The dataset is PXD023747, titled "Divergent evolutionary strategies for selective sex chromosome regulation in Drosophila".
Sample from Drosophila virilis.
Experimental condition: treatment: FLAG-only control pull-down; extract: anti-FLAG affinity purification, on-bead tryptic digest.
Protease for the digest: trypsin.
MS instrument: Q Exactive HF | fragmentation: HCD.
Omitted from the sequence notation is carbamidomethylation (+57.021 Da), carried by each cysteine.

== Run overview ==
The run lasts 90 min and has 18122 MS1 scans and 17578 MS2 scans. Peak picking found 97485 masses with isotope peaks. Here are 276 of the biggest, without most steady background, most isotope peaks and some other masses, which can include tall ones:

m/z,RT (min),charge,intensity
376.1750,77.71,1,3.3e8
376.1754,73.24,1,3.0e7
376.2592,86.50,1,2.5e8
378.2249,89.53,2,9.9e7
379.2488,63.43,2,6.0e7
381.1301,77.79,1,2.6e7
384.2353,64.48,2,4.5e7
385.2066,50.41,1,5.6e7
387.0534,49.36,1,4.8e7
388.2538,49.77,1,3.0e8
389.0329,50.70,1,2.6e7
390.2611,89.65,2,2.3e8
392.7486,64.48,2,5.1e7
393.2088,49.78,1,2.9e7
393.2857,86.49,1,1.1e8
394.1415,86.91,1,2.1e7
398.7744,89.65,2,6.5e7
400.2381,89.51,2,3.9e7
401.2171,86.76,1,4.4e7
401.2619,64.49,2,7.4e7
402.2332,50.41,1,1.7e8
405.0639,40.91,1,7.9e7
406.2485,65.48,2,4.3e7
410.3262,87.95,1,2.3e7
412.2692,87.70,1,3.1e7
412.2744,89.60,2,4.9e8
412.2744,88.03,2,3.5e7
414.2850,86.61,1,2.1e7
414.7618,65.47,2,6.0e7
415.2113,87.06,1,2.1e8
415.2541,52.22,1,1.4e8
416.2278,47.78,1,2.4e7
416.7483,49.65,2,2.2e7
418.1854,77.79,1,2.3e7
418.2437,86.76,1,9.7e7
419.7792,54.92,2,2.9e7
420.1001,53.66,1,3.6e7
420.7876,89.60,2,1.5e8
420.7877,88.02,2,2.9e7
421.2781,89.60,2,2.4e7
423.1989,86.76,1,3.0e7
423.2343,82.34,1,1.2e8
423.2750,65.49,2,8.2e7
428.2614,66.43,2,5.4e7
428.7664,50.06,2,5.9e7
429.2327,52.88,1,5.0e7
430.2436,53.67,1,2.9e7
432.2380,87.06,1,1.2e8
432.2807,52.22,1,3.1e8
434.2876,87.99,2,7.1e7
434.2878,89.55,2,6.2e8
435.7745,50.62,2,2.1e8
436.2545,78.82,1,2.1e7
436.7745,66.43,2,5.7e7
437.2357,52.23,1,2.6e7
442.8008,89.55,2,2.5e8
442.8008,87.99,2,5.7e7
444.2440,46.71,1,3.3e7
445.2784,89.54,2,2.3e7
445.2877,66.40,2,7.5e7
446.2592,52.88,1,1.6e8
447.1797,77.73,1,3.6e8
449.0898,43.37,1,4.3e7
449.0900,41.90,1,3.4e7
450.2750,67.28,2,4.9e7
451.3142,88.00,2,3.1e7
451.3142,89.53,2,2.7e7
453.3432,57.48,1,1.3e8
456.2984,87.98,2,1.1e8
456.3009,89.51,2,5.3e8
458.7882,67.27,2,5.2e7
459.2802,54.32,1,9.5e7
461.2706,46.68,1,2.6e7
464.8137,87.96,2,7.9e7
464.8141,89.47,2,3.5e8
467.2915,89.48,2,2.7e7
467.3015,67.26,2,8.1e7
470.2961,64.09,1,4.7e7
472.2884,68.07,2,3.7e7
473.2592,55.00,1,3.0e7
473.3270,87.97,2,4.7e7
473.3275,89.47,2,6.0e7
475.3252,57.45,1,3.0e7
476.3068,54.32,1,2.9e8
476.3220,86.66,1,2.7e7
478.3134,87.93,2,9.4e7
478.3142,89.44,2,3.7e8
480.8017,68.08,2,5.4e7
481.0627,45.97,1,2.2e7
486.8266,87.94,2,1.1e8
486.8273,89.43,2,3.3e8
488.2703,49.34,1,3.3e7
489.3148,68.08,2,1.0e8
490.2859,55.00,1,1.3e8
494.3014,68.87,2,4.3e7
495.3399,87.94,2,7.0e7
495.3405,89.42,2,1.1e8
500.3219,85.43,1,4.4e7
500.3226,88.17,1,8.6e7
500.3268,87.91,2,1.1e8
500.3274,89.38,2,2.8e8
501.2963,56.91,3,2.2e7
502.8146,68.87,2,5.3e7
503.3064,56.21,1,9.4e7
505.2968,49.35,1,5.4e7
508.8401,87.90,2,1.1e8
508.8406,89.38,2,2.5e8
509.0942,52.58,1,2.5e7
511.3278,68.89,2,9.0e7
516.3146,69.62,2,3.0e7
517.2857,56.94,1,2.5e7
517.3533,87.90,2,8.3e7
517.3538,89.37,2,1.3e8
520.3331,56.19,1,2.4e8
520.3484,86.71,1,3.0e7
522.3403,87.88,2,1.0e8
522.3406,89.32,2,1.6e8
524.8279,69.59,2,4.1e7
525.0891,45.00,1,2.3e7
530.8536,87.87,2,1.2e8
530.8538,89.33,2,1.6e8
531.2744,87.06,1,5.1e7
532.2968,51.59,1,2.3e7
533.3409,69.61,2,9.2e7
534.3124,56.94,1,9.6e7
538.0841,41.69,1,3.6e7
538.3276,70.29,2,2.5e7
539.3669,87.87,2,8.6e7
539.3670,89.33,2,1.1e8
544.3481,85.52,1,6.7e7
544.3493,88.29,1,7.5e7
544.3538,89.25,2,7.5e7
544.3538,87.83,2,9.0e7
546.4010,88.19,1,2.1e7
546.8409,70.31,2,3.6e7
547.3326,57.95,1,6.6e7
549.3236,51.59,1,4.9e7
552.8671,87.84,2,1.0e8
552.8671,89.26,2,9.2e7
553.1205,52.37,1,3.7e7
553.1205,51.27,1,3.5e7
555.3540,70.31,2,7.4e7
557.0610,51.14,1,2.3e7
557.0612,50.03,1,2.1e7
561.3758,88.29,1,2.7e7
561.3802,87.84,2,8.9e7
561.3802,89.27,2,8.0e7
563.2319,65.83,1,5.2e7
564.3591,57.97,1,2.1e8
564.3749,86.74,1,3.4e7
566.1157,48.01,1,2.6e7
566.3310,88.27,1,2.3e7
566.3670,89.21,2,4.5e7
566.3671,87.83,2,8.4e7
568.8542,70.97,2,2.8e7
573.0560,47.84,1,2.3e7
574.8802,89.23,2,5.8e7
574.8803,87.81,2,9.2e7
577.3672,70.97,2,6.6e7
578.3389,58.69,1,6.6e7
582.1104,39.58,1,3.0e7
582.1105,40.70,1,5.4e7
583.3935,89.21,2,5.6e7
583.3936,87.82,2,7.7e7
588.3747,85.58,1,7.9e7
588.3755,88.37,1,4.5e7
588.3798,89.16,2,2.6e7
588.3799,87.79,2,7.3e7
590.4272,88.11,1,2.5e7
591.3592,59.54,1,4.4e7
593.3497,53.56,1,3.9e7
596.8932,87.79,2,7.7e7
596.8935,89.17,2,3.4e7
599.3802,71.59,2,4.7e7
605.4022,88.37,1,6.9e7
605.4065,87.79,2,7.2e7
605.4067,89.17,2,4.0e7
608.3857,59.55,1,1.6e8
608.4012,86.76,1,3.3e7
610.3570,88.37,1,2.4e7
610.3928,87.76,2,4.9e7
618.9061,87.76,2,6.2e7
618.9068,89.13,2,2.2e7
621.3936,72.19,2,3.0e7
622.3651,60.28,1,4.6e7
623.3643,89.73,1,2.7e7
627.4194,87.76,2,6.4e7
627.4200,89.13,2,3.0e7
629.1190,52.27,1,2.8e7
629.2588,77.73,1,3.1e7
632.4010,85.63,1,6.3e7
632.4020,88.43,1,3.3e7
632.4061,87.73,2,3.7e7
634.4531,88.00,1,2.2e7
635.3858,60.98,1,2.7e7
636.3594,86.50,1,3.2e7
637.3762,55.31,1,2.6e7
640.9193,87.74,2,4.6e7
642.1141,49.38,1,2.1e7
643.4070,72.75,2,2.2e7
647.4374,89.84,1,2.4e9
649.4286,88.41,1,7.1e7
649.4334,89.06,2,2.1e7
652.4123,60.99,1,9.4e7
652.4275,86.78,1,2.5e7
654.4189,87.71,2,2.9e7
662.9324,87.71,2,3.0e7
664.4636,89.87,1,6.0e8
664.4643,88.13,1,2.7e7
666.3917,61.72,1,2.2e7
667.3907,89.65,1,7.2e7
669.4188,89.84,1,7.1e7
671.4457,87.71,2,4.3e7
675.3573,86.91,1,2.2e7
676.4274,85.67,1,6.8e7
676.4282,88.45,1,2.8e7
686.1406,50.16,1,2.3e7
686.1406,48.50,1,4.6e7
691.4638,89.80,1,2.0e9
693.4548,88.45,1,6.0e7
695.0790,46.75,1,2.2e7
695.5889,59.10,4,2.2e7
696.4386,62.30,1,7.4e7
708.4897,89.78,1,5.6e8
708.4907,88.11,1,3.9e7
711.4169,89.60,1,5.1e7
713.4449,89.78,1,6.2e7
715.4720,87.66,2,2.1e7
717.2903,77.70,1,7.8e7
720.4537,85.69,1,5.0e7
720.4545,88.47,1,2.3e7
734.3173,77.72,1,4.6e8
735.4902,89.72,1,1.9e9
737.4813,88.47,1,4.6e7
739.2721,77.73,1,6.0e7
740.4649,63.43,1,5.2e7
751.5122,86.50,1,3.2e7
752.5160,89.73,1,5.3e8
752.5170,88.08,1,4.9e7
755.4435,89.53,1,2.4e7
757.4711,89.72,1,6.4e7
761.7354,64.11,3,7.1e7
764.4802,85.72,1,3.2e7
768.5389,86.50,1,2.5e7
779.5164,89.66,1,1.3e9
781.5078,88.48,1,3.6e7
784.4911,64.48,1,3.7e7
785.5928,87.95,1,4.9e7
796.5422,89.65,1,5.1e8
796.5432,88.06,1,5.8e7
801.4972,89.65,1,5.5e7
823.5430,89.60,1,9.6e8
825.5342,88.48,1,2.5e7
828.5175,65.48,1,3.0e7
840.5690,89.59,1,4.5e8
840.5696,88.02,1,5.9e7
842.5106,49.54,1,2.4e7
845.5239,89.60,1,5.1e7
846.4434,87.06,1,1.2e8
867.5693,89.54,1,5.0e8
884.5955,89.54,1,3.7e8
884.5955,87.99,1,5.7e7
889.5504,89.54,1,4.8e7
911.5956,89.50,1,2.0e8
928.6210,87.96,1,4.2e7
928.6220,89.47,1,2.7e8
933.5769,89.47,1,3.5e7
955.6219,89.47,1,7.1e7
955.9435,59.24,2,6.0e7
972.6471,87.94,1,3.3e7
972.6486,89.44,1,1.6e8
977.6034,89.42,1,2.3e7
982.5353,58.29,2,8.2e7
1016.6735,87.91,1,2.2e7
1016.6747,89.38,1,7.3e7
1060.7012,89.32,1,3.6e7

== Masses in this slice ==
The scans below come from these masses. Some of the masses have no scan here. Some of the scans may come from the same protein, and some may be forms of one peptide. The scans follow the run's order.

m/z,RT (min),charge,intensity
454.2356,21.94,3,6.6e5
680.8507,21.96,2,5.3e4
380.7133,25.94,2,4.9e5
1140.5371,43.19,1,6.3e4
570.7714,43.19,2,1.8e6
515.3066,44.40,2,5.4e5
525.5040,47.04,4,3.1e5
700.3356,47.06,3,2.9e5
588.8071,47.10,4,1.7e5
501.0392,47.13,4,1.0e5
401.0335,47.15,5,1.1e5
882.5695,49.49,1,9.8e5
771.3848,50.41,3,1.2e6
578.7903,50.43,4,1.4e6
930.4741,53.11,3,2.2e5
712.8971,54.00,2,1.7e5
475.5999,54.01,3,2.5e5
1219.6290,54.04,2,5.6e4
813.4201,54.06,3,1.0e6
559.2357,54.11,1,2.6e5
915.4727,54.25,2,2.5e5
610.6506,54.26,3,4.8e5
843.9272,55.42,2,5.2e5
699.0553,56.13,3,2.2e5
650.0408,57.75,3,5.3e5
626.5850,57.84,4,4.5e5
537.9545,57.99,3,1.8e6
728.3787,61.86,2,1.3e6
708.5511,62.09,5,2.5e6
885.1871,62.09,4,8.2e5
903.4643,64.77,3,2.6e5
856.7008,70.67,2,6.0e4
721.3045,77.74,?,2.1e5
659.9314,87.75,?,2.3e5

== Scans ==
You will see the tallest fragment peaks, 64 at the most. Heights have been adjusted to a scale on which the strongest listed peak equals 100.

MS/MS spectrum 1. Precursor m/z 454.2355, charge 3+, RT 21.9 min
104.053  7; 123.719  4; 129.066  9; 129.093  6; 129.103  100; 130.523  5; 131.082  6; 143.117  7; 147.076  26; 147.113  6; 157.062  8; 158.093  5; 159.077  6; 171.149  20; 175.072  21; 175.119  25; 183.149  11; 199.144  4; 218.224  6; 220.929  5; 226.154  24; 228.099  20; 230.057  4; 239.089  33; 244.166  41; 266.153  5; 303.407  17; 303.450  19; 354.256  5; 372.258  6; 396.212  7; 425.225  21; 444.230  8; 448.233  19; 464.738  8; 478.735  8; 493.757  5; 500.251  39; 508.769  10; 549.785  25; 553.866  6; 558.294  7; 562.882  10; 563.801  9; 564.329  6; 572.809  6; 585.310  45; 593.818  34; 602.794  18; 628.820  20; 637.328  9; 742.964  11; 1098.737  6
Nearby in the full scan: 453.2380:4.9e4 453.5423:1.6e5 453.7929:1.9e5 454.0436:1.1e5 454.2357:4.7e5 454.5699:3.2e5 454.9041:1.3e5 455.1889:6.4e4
Fragment assignments: y10-17^2 at 585.31, y8-17^2 at 500.25, y10^2 at 593.82, a2 at 147.08, y9-17^2 at 549.79, y1 at 175.12, y11^3 at 425.23, b2 at 175.07, b3-18 at 228.10, y11-17^2 at 628.82, prec-18^3 at 448.23, y8^2 at 508.77, y11^2 at 637.33, b2-18 at 157.06, y7-17^2 at 464.74, y9^2 at 558.29, y10^3 at 396.21, int(SA-28) at 131.08, int(SA) at 159.08, b9^2 at 493.76, y4^2 at 266.15, y1-17 at 158.09
Proposed peptide: SSAVAERERAER (99%)

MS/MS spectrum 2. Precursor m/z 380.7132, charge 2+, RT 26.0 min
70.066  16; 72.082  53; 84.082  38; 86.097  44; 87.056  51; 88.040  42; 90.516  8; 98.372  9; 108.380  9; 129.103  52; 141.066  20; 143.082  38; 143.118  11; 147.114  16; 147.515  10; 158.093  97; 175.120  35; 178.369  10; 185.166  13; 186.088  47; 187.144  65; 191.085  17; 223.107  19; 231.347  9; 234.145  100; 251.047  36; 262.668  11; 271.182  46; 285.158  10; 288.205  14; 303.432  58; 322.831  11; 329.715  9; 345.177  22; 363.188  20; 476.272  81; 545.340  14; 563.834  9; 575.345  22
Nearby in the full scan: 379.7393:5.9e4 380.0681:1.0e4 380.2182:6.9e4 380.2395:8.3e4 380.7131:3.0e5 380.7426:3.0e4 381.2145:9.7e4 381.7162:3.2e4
Fragment assignments: y2 at 234.15, a2 at 158.09, y4 at 476.27, imm. V at 72.08, y1-18 at 129.10, a1 at 87.06, b2 at 186.09, imm. L/I at 86.10, imm. K-17 at 84.08, y3-18 at 345.18, y5 at 575.35, y3 at 363.19, y1 at 147.11, b3 at 285.16
Proposed peptide: NAVLESK (95%)

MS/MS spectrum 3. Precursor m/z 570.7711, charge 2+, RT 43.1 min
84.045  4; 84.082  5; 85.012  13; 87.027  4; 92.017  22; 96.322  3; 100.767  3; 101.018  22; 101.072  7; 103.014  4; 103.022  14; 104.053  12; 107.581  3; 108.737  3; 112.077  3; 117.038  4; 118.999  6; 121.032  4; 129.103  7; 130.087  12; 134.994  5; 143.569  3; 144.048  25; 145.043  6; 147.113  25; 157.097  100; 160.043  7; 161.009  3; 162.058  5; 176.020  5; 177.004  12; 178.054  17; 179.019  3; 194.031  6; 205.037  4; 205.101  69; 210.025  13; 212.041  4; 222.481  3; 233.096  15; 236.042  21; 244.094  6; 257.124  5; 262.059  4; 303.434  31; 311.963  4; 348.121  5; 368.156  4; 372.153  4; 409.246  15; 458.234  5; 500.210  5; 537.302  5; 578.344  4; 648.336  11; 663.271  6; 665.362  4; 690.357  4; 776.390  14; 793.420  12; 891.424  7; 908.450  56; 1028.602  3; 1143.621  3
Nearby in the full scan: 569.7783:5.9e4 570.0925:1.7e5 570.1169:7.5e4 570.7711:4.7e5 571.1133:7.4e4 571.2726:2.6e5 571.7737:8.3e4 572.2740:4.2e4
Fragment assignments: a2 at 205.10, y7 at 908.45, y1 at 147.11, y3 at 409.25, b2 at 233.10, y6-17 at 776.39, imm. M at 104.05, y6 at 793.42, y1-17 at 130.09, y5-17 at 648.34, imm. Q at 101.07, y7-17 at 891.42, y1-18 at 129.10, int(DQQQ) at 500.21, y4 at 537.30, imm. K-17 at 84.08, b3 at 348.12, y5 at 665.36, int(DQQ) at 372.15, imm. Q-17 at 84.05
Proposed peptide: TMDQQQYVK (99%)

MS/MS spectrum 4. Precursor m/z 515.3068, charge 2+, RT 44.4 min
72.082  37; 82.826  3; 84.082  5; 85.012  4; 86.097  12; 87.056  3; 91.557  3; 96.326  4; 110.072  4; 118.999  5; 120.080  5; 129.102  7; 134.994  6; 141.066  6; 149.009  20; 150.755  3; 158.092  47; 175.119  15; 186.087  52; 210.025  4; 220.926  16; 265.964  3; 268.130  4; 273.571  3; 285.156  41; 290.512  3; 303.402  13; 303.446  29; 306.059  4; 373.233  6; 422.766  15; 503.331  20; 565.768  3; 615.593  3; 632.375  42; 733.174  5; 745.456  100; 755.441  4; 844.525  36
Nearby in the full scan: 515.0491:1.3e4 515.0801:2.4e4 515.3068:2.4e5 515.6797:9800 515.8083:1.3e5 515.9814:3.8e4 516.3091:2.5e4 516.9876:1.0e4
Compared with scan 2, the neutral mass is about 269.19 Da heavier. The peaks in common include that scan's b2 and b3. Moved by the same mass: scan 2's y2 to 503.33 (y4 here), y3 to 632.38 (y5 here), y4 to 745.46 (y6 here), y5 to 844.53 (y7 here).
Fragment assignments: y6 at 745.46, b2 at 186.09, a2 at 158.09, y5 at 632.38, b3 at 285.16, imm. V at 72.08, y7 at 844.53, y4 at 503.33, y7^2 at 422.77, y1 at 175.12, imm. L/I at 86.10, y6^2 at 373.23, imm. K-17 at 84.08, b3-17 at 268.13, a1 at 87.06
Proposed peptide: NAVLESKLR (90%)

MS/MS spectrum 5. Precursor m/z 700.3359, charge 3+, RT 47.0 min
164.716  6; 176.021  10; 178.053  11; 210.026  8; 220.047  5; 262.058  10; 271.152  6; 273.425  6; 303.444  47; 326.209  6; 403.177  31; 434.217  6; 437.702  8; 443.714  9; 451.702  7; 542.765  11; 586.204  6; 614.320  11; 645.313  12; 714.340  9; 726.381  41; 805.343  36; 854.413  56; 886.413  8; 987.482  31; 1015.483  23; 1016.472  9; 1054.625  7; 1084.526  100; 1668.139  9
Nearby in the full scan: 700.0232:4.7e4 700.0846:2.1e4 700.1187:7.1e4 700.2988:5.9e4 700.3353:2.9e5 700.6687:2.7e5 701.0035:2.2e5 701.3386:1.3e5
Fragment assignments: y9 at 1084.53, b6 at 805.34, a8 at 987.48, b6^2 at 403.18, b8 at 1015.48, b5 at 645.31, y9^2 at 542.77, y7^2 at 443.71, b7^2 at 451.70, b3 at 434.22, b2 at 271.15
Proposed peptide: NRYPNCPLPTCPNPKDR (99%)

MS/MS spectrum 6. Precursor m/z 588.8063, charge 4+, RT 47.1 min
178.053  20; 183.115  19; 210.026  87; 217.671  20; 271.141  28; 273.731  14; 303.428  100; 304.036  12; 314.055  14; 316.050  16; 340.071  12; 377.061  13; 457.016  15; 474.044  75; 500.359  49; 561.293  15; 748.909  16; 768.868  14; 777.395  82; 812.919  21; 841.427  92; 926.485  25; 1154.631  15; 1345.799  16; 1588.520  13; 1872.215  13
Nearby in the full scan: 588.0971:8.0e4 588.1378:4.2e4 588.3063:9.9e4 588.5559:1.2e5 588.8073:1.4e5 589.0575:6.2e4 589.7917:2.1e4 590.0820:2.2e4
Fragment assignments: y16^2 at 841.43, y14^2 at 777.40, y4 at 500.36, b3 at 271.14, y18^2 at 926.49, y15^2 at 812.92, y16^3 at 561.29, y10 at 1154.63
Proposed peptide: AAQVEGLGAGNDLHSDVSEPKKK with an M+2 precursor (90%)

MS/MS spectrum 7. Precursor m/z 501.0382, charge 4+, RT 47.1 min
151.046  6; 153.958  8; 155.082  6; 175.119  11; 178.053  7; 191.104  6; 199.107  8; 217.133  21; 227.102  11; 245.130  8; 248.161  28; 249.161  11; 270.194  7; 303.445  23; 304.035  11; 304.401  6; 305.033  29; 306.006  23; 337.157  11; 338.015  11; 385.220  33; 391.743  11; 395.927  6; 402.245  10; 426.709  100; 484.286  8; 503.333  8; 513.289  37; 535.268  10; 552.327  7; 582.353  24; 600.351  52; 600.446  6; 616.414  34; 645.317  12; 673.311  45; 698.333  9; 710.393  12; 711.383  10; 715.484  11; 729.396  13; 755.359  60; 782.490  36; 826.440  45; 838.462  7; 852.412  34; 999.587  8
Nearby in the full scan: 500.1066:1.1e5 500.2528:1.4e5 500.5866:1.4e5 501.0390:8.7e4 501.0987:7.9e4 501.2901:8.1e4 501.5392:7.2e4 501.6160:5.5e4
Fragment assignments: y5 at 616.41, y10^2 at 582.35, b7 at 710.39, y1 at 175.12, y6 at 715.48, y4 at 503.33, y8^2 at 484.29, b8 at 838.46, b5 at 552.33
Proposed peptide: LARPNTGQPVDHVITVKR (90%)

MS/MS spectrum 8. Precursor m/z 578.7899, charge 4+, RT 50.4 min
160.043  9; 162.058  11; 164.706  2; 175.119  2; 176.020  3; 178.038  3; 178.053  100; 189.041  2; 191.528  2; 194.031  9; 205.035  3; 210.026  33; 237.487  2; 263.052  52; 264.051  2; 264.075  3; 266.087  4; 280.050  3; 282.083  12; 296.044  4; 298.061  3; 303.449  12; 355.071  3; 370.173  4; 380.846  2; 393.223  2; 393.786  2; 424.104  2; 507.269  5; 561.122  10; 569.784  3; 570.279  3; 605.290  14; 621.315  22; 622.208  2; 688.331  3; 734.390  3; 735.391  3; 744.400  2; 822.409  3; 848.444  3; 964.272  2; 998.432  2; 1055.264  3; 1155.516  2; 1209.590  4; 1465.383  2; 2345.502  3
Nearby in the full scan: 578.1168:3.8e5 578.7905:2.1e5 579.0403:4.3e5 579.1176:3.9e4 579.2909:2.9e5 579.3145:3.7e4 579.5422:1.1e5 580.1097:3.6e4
Fragment assignments: y5 at 621.32, b12^2 at 605.29, y4 at 507.27, b12 at 1209.59, b4-18 at 370.17, b14-18^2 at 688.33, y6 at 734.39, b11^2 at 569.78, y7 at 848.44, y1 at 175.12, y3 at 393.22
Proposed peptide: SSNVKEHGEVAAPSANLNNAFR (90%)

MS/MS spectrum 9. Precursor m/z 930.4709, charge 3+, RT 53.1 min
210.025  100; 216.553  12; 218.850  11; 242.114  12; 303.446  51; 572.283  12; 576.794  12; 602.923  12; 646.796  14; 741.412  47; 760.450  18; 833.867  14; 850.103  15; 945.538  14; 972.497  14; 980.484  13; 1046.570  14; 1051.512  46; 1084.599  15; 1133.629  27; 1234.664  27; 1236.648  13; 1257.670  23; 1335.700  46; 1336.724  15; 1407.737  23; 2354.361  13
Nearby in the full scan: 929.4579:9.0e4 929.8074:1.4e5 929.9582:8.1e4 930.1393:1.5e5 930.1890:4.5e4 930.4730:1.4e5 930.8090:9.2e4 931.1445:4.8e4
Fragment assignments: b12 at 1051.51, y13 at 1335.70, y12 at 1234.66, y11 at 1133.63, y7 at 760.45, y10 at 1046.57, y9 at 945.54, b11 at 980.48
Proposed peptide: APAPTAGLDDAATGTAATTSTNATGDKIVK with an M+2 precursor (90%)

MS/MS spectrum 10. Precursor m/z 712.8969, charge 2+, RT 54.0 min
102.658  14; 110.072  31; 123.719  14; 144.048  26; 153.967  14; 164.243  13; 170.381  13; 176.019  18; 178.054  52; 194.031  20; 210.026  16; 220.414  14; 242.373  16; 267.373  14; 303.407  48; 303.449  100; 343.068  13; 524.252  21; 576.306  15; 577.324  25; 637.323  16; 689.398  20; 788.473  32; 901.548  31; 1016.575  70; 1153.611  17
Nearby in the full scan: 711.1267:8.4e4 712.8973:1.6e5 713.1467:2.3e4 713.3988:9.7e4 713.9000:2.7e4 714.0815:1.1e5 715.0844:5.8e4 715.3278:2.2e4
Fragment assignments: y10 at 1016.58, y8 at 788.47, y9 at 901.55, imm. H at 110.07, y11^2 at 577.32, b5 at 524.25, y7 at 689.40, y11 at 1153.61, b6 at 637.32, y6 at 576.31
Proposed peptide: SAIHDIVLVGGSTR (90%)

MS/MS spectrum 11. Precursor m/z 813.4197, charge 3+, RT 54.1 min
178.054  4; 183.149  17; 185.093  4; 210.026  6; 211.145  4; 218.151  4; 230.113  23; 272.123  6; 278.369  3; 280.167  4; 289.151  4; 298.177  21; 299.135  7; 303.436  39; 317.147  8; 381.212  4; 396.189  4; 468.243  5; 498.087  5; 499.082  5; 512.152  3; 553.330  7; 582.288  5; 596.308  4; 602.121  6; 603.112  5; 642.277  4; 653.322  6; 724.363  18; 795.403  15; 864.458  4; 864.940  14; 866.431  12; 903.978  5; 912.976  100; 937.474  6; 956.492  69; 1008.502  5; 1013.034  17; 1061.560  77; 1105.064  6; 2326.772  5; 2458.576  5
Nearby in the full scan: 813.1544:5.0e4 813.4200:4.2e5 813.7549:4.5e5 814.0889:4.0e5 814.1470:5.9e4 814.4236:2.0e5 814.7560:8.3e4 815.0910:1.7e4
Fragment assignments: y20^2 at 912.98, b11 at 1061.56, y21^2 at 956.49, b3 at 230.11, int(SPL) at 298.18, y7 at 724.36, int(PL-28) at 183.15, y22^2 at 1013.03, y8 at 795.40, y9 at 866.43, b4 at 317.15, b4-18 at 299.14, y24^2 at 1105.06, y6 at 653.32, y10 at 937.47, y11 at 1008.50, y4 at 468.24, y20-18^2 at 903.98, y5 at 582.29, b5-18 at 396.19, y19^2 at 864.46, a4 at 289.15, b7-18 at 596.31, int(PL) at 211.15, y3 at 381.21, int(SPL-18) at 280.17, y2 at 218.15, int(SP) at 185.09
Proposed peptide: SAASPLSPPRPGPGSAAAAAAANSYAK (99%)

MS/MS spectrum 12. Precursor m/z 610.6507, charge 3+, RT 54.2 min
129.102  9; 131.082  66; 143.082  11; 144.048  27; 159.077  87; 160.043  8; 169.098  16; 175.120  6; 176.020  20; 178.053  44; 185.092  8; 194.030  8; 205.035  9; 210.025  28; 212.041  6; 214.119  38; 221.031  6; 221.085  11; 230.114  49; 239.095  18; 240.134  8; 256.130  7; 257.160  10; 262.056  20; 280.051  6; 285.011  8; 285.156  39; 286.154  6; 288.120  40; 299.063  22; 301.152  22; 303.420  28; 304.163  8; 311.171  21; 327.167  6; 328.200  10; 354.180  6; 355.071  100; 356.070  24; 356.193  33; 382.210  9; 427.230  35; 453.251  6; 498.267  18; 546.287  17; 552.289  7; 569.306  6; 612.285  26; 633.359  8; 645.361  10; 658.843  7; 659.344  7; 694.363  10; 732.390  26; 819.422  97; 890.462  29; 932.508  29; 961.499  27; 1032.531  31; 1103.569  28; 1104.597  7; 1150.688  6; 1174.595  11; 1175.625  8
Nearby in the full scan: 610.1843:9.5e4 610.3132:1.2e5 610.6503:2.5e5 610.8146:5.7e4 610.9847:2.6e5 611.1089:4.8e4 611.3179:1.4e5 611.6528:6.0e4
Fragment assignments: y8 at 819.42, b2 at 159.08, a2 at 131.08, b3 at 230.11, int(SEA) at 288.12, int(AAAA) at 285.16, int(AAA) at 214.12, y11 at 1032.53, y9 at 890.46, y12 at 1103.57, y10 at 961.50, b4 at 301.15, y13 at 1174.60, y16^2 at 694.36, y1-18 at 129.10, y6 at 633.36, y12^2 at 552.29, y15^2 13C at 659.34, y15^2 at 658.84, b5-18 at 354.18
Proposed peptide: SAAAAAAAAAAAAAADKSEAAK (99%)

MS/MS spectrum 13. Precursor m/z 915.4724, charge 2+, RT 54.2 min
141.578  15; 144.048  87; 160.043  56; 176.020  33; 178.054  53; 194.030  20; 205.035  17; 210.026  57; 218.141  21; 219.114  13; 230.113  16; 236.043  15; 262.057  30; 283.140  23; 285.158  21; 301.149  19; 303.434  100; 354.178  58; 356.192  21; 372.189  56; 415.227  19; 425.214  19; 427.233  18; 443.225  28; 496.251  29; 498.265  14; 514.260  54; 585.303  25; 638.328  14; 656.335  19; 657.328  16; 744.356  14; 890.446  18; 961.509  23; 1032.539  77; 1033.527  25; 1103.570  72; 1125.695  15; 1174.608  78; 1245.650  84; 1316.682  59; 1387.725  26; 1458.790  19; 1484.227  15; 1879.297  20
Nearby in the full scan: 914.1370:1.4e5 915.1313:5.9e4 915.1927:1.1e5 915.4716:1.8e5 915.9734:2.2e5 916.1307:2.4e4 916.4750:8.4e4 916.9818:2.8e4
The same neutral mass as scan 12, at another charge and at about the same time. Recurring here: that scan's b3, b4, y9, y10, y11, y12 and y13.
Fragment assignments: y14 at 1245.65, y13 at 1174.61, y11 at 1032.54, y12 at 1103.57, y15 at 1316.68, b5-18 at 354.18, b5 at 372.19, b7 at 514.26, b7-18 at 496.25, b6 at 443.23, y16 at 1387.73, b8 at 585.30, b4-18 at 283.14, y10 at 961.51, int(AAAA) at 285.16, b9 at 656.34, a6 at 415.23, b6-18 at 425.21, b4 at 301.15, y9 at 890.45, b3 at 230.11, b9-18 at 638.33
Proposed peptide: SAAAAAAAAAAAAAADKSEAAK (99%)

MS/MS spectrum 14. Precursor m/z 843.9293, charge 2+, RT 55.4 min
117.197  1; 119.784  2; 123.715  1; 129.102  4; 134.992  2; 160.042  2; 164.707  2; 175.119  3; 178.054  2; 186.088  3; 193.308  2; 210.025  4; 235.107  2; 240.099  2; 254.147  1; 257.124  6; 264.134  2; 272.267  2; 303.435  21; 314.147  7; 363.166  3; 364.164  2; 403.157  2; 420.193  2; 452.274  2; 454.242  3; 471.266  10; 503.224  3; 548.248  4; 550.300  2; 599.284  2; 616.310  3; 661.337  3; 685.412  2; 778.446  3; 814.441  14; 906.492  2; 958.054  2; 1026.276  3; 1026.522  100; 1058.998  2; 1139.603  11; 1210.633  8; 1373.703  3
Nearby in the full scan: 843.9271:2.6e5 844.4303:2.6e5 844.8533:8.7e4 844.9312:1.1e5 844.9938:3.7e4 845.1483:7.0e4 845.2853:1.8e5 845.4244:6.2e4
Fragment assignments: y10 at 1026.52, y8 at 814.44, y11 at 1139.60, y5 at 471.27, y12 at 1210.63, b3 at 314.15, int(QQ) at 257.12, b5 at 548.25, y13 at 1373.70, int(QYA) at 363.17, b2 at 186.09, y5-17 at 454.24, b6 at 661.34, y1 at 175.12, y7 at 685.41, int(YA) at 235.11
Proposed peptide: GQQYAIPDETIPAGAR (99%)

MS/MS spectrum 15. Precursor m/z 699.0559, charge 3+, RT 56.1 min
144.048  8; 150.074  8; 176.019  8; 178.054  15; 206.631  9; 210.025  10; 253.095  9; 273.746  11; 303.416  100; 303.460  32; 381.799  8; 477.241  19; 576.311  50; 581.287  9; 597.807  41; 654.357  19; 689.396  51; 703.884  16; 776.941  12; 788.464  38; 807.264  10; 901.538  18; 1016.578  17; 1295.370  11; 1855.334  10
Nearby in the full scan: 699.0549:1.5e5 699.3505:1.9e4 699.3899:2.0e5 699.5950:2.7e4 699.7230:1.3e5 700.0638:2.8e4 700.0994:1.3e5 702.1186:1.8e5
Compared with scan 10, this peptide measures about 670.37 Da heavier. Recurring here: that scan's y6, y7, y8, y9 and y10.
Fragment assignments: y7 at 689.40, y6 at 576.31, b11^2 at 597.81, y8 at 788.46, y5 at 477.24, b12^2 at 654.36, y9 at 901.54, y10 at 1016.58, b13^2 at 703.88, y15^2 at 776.94, int(HD) at 253.10
Proposed peptide: DAKLDKSAIHDIVLVGGSTR (90%)

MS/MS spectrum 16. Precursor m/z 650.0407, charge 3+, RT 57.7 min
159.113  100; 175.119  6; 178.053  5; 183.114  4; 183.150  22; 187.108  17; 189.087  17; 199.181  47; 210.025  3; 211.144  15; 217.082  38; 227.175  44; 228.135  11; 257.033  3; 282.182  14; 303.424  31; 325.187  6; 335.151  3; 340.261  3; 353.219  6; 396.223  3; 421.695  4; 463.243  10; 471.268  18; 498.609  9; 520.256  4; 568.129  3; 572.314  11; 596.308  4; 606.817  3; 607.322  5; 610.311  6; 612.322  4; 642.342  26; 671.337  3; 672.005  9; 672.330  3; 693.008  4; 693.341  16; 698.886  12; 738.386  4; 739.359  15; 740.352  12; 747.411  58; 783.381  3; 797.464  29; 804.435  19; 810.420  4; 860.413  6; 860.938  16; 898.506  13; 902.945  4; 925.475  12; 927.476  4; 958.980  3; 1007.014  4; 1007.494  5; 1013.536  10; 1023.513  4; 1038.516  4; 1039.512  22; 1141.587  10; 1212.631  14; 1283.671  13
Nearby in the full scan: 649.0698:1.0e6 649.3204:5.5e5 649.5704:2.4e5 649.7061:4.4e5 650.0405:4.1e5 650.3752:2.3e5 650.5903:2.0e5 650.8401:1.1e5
Fragment assignments: y14^2 at 747.41, a2 at 199.18, b2 at 227.18, y7 at 797.46, y12^2 at 642.34, y15^2 at 804.44, y4 at 471.27, y11 at 1212.63, int(PLA) at 282.18, y12 at 1283.67, y8 at 898.51, y13^2 at 698.89, y5 at 572.31, y10 at 1141.59, y9 at 1013.54, y1 at 175.12, int(INP) at 325.19, int(PLAA) at 353.22, y11^2 13C at 607.32, int(PLAAQD) at 596.31, b3 at 340.26, int(NPLA) at 396.22, y11^2 at 606.82
Proposed peptide: LLINPLAAQDTPKTPAQR with an M+1 precursor (99%)

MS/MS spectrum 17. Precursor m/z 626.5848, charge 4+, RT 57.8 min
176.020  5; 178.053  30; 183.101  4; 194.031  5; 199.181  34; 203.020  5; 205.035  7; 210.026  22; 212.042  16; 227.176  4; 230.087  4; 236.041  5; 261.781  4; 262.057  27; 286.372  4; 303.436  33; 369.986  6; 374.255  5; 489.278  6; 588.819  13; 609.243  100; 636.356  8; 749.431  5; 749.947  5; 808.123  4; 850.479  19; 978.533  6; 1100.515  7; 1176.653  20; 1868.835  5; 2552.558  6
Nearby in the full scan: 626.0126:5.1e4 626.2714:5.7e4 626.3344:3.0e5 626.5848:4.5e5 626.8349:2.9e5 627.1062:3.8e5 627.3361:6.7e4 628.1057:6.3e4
Fragment assignments: a2 at 199.18, y10 at 1176.65, y7 at 850.48, y10^2 at 588.82, y5 at 636.36, y8 at 978.53, y4 at 489.28, y6 at 749.43, y3 at 374.26, b2 at 227.18
Proposed peptide: LIGDAAKNQVAMNPTQTIFDAKR with an M+1 precursor (90%)

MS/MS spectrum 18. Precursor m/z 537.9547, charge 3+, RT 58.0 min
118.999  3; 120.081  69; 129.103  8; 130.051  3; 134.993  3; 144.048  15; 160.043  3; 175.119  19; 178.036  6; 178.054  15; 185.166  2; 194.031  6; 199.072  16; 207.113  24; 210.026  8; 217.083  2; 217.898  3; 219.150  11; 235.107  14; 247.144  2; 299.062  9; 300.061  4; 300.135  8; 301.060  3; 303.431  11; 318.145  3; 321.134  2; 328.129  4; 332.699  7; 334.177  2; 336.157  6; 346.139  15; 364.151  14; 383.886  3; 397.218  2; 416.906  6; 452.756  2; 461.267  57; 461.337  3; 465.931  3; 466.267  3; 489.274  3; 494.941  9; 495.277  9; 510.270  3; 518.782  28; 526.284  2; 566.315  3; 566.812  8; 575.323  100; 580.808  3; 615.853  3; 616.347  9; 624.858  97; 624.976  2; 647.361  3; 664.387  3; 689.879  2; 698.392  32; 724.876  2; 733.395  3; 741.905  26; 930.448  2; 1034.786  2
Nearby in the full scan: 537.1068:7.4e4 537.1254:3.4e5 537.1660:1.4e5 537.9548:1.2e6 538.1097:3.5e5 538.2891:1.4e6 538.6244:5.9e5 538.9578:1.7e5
Fragment assignments: y9^2 at 575.32, y10^2 at 624.86, imm. F at 120.08, y7^2 at 461.27, y11^2 at 698.39, y8^2 at 518.78, y12^2 at 741.91, int(SF-28) at 207.11, y1 at 175.12, b2-18 at 199.07, b3-18 at 346.14, b3 at 364.15, int(SF) at 235.11, int(FV-28) at 219.15, y12^3 13C at 495.28, y10-17^2 at 616.35, y12^3 at 494.94, y9-17^2 at 566.81, y5^2 at 332.70, a3 at 336.16, y10^3 at 416.91, y11^3 13C at 466.27, y10-18^2 at 615.85, y5-17 at 647.36, y5 at 664.39, y9-18^2 at 566.32, y12-17^2 at 733.40, b1 at 130.05, y11^3 at 465.93, y8-17^2 at 510.27, int(FV) at 247.14, y6^2 at 397.22, y7-17^2 at 452.76, int(SFV) at 334.18, b8-18 at 930.45, y11-17^2 at 689.88, b2 at 217.08
Proposed peptide: [Acetyl]-SSFVLDKESFVRR (99%)

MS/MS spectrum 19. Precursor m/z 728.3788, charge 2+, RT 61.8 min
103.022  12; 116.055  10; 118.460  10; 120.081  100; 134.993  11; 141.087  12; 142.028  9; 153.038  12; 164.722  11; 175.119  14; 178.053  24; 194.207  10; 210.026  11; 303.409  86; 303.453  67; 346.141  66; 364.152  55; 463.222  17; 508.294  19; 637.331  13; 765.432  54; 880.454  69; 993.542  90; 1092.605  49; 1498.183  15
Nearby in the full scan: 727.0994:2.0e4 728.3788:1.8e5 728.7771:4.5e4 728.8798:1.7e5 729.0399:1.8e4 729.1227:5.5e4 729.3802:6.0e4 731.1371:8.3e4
Relative to scan 18, the neutral mass is about 156.10 Da lighter. Shared peaks include that scan's b3 and y1. Moved by the same mass: that scan's y5 to 508.29 (y4 here).
Fragment assignments: imm. F at 120.08, y8 at 993.54, y7 at 880.45, b3-18 at 346.14, b3 at 364.15, y6 at 765.43, y9 at 1092.61, y4 at 508.29, b4 at 463.22, y1 at 175.12, y5 at 637.33
Proposed peptide: [Acetyl]-SSFVLDKESFVR (99%)

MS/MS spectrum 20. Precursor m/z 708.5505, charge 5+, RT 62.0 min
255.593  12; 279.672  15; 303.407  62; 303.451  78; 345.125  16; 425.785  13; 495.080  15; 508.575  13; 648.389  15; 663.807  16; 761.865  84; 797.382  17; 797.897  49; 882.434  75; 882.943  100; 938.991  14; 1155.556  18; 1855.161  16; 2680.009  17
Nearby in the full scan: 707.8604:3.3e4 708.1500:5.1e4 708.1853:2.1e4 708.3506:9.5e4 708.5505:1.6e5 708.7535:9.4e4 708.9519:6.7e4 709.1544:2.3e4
Fragment assignments: y15^2 13C at 882.94, y12^2 at 761.87, y15^2 at 882.43, b10 at 1155.56, y13^2 at 797.38, y10^2 at 663.81
Proposed peptide: FADAPQHFIQSPAYSIGIAPVASYRENHYMR with an M+2 precursor (60%)

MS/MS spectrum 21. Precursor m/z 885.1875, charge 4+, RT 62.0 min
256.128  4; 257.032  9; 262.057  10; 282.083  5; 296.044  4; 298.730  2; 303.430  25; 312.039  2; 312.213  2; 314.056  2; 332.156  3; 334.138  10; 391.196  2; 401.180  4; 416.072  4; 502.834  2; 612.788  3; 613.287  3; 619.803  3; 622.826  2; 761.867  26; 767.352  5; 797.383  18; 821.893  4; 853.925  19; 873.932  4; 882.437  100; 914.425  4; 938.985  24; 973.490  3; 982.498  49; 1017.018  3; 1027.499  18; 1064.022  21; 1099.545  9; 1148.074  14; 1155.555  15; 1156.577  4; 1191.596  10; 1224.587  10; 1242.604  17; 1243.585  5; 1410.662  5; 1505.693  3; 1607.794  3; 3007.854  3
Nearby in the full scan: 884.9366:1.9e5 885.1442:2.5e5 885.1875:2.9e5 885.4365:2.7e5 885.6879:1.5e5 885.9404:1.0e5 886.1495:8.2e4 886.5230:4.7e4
Fragment assignments: y15^2 at 882.44, y17^2 at 982.50, y12^2 at 761.87, y16^2 at 938.99, y18^2 at 1064.02, y14^2 at 853.93, b9 at 1027.50, y13^2 at 797.38, b11 at 1242.60, b10 at 1155.56, y20^2 at 1148.07, b3 at 334.14, b11-18 at 1224.59, y21^2 at 1191.60, y19^2 at 1099.55, b13 at 1410.66, b7 at 767.35, b8 at 914.43, int(SPA) at 256.13, y15-17^2 at 873.93, b15-18^2 at 821.89, y12-17 at 1505.69, y17-18^2 at 973.49, b11-17^2 at 613.29, b11-18^2 at 612.79, b29-17^2 at 1607.79
Proposed peptide: FADAPQHFIQSPAYSIGIAPVASYRENHYMR with an M+1 precursor (90%)

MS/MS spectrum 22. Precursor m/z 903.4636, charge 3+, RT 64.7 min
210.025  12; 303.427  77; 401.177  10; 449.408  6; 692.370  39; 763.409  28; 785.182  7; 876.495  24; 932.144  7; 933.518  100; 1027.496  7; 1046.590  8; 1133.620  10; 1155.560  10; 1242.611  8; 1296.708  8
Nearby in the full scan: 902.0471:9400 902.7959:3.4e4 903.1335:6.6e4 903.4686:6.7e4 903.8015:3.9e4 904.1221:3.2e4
Fragment assignments: y9 at 933.52, y6 at 692.37, y7 at 763.41, y8 at 876.50, y11 at 1133.62, b10 at 1155.56, b11 at 1242.61, y12 at 1296.71, y10 at 1046.59, b9 at 1027.50
Proposed peptide: FADAPQHFIQSPAYSIGIAPVASYR with an M+2 precursor (90%)

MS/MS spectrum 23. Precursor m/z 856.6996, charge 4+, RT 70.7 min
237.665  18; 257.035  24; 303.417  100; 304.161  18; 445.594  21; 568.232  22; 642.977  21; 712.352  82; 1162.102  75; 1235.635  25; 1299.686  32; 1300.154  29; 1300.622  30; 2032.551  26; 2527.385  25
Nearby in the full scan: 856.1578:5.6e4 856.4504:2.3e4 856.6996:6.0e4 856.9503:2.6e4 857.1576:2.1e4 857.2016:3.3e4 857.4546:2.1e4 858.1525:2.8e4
Fragment assignments: y6 at 712.35, b20^2 at 1162.10, b21^2 at 1235.64
Proposed peptide: NIPTRLFELSPELRDPLMAEFQIPMHATR with an M+1 precursor (60%)

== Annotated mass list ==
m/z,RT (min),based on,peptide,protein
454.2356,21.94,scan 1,SSAVAERERAER,SANT domain-containing protein (A0A0Q9W733)
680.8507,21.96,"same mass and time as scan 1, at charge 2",SSAVAERERAER,SANT domain-containing protein (A0A0Q9W733)
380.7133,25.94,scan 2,NAVLESK,FACT complex subunit (B4LDE4)
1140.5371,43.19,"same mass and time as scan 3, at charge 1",TMDQQQYVK,SANT domain-containing protein (A0A0Q9W733)
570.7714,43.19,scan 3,TMDQQQYVK,SANT domain-containing protein (A0A0Q9W733)
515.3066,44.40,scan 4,NAVLESKLR,FACT complex subunit (B4LDE4)
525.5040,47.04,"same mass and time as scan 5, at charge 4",NRYPNCPLPTCPNPKDR,SANT domain-containing protein (A0A0Q9W733)
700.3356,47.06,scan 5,NRYPNCPLPTCPNPKDR,SANT domain-containing protein (A0A0Q9W733)
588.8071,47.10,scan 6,AAQVEGLGAGNDLHSDVSEPKKK with an M+2 precursor,SANT domain-containing protein (A0A0Q9W733)
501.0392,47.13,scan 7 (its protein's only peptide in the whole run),LARPNTGQPVDHVITVKR,U3 small nucleolar RNA-associated protein 15 homolog (B4M7E0) (rests on one peptide)
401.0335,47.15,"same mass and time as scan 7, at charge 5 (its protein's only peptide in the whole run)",LARPNTGQPVDHVITVKR,U3 small nucleolar RNA-associated protein 15 homolog (B4M7E0) (rests on one peptide)
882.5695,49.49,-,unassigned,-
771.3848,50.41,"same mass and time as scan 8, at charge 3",SSNVKEHGEVAAPSANLNNAFR,FACT complex subunit (B4LDE4)
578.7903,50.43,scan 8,SSNVKEHGEVAAPSANLNNAFR,FACT complex subunit (B4LDE4)
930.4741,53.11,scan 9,APAPTAGLDDAATGTAATTSTNATGDKIVK with an M+2 precursor,SANT domain-containing protein (A0A0Q9W733)
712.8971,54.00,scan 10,SAIHDIVLVGGSTR,Heat shock 70 kDa protein cognate 4 (B4LZZ9)
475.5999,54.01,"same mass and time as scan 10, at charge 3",SAIHDIVLVGGSTR,Heat shock 70 kDa protein cognate 4 (B4LZZ9)
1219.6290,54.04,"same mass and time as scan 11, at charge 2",SAASPLSPPRPGPGSAAAAAAANSYAK,SANT domain-containing protein (A0A0Q9W733)
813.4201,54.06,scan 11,SAASPLSPPRPGPGSAAAAAAANSYAK,SANT domain-containing protein (A0A0Q9W733)
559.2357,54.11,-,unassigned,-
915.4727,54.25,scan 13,SAAAAAAAAAAAAAADKSEAAK,SANT domain-containing protein (A0A0Q9W733)
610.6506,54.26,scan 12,SAAAAAAAAAAAAAADKSEAAK,SANT domain-containing protein (A0A0Q9W733)
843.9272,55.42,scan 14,GQQYAIPDETIPAGAR,SANT domain-containing protein (A0A0Q9W733)
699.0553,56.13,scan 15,DAKLDKSAIHDIVLVGGSTR,Heat shock 70 kDa protein cognate 4 (B4LZZ9)
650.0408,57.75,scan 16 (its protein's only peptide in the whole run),LLINPLAAQDTPKTPAQR with an M+1 precursor,Ribosomal RNA processing protein 1 homolog (B4M977) (rests on one peptide)
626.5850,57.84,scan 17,LIGDAAKNQVAMNPTQTIFDAKR with an M+1 precursor,Heat shock 70 kDa protein cognate 4 (B4LZZ9)
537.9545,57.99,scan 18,[Acetyl]-SSFVLDKESFVRR,FACT complex subunit (B4LDE4)
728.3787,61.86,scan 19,[Acetyl]-SSFVLDKESFVR,FACT complex subunit (B4LDE4)
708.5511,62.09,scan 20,FADAPQHFIQSPAYSIGIAPVASYRENHYMR with an M+2 precursor (uncertain),"SANT domain-containing protein (A0A0Q9W733), if the peptide is right"
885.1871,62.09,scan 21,FADAPQHFIQSPAYSIGIAPVASYRENHYMR with an M+1 precursor,SANT domain-containing protein (A0A0Q9W733)
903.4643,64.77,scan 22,FADAPQHFIQSPAYSIGIAPVASYR with an M+2 precursor,SANT domain-containing protein (A0A0Q9W733)
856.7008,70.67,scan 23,NIPTRLFELSPELRDPLMAEFQIPMHATR with an M+1 precursor (uncertain),"SANT domain-containing protein (A0A0Q9W733), if the peptide is right"
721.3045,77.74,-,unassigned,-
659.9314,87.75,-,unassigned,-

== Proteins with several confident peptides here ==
- Scans 1, 3, 5, 6, 9, 11, 12, 13, 14, 21 and 22: 10 peptides of SANT domain-containing protein (Dvir\GJ16605, A0A0Q9W733). These scans cover residues 19-27, 76-133, 876-887, 932-953, 1123-1152, 1196-1218, 1358-1373 and 1385-1401 of its 2899 residues. Scans 20 and 23 may belong here too.
- Scans 2, 4, 8, 18 and 19: 5 peptides of FACT complex subunit (Dvir\GJ12941, B4LDE4). These scans cover residues 2-14, 464-472 and 609-630 of its 1121 residues.
- Scans 10, 15 and 17: 3 peptides of Heat shock 70 kDa protein cognate 4 (Dvir\GJ23202, B4LZZ9). These scans cover residues 50-72 and 323-342 of its 652 residues.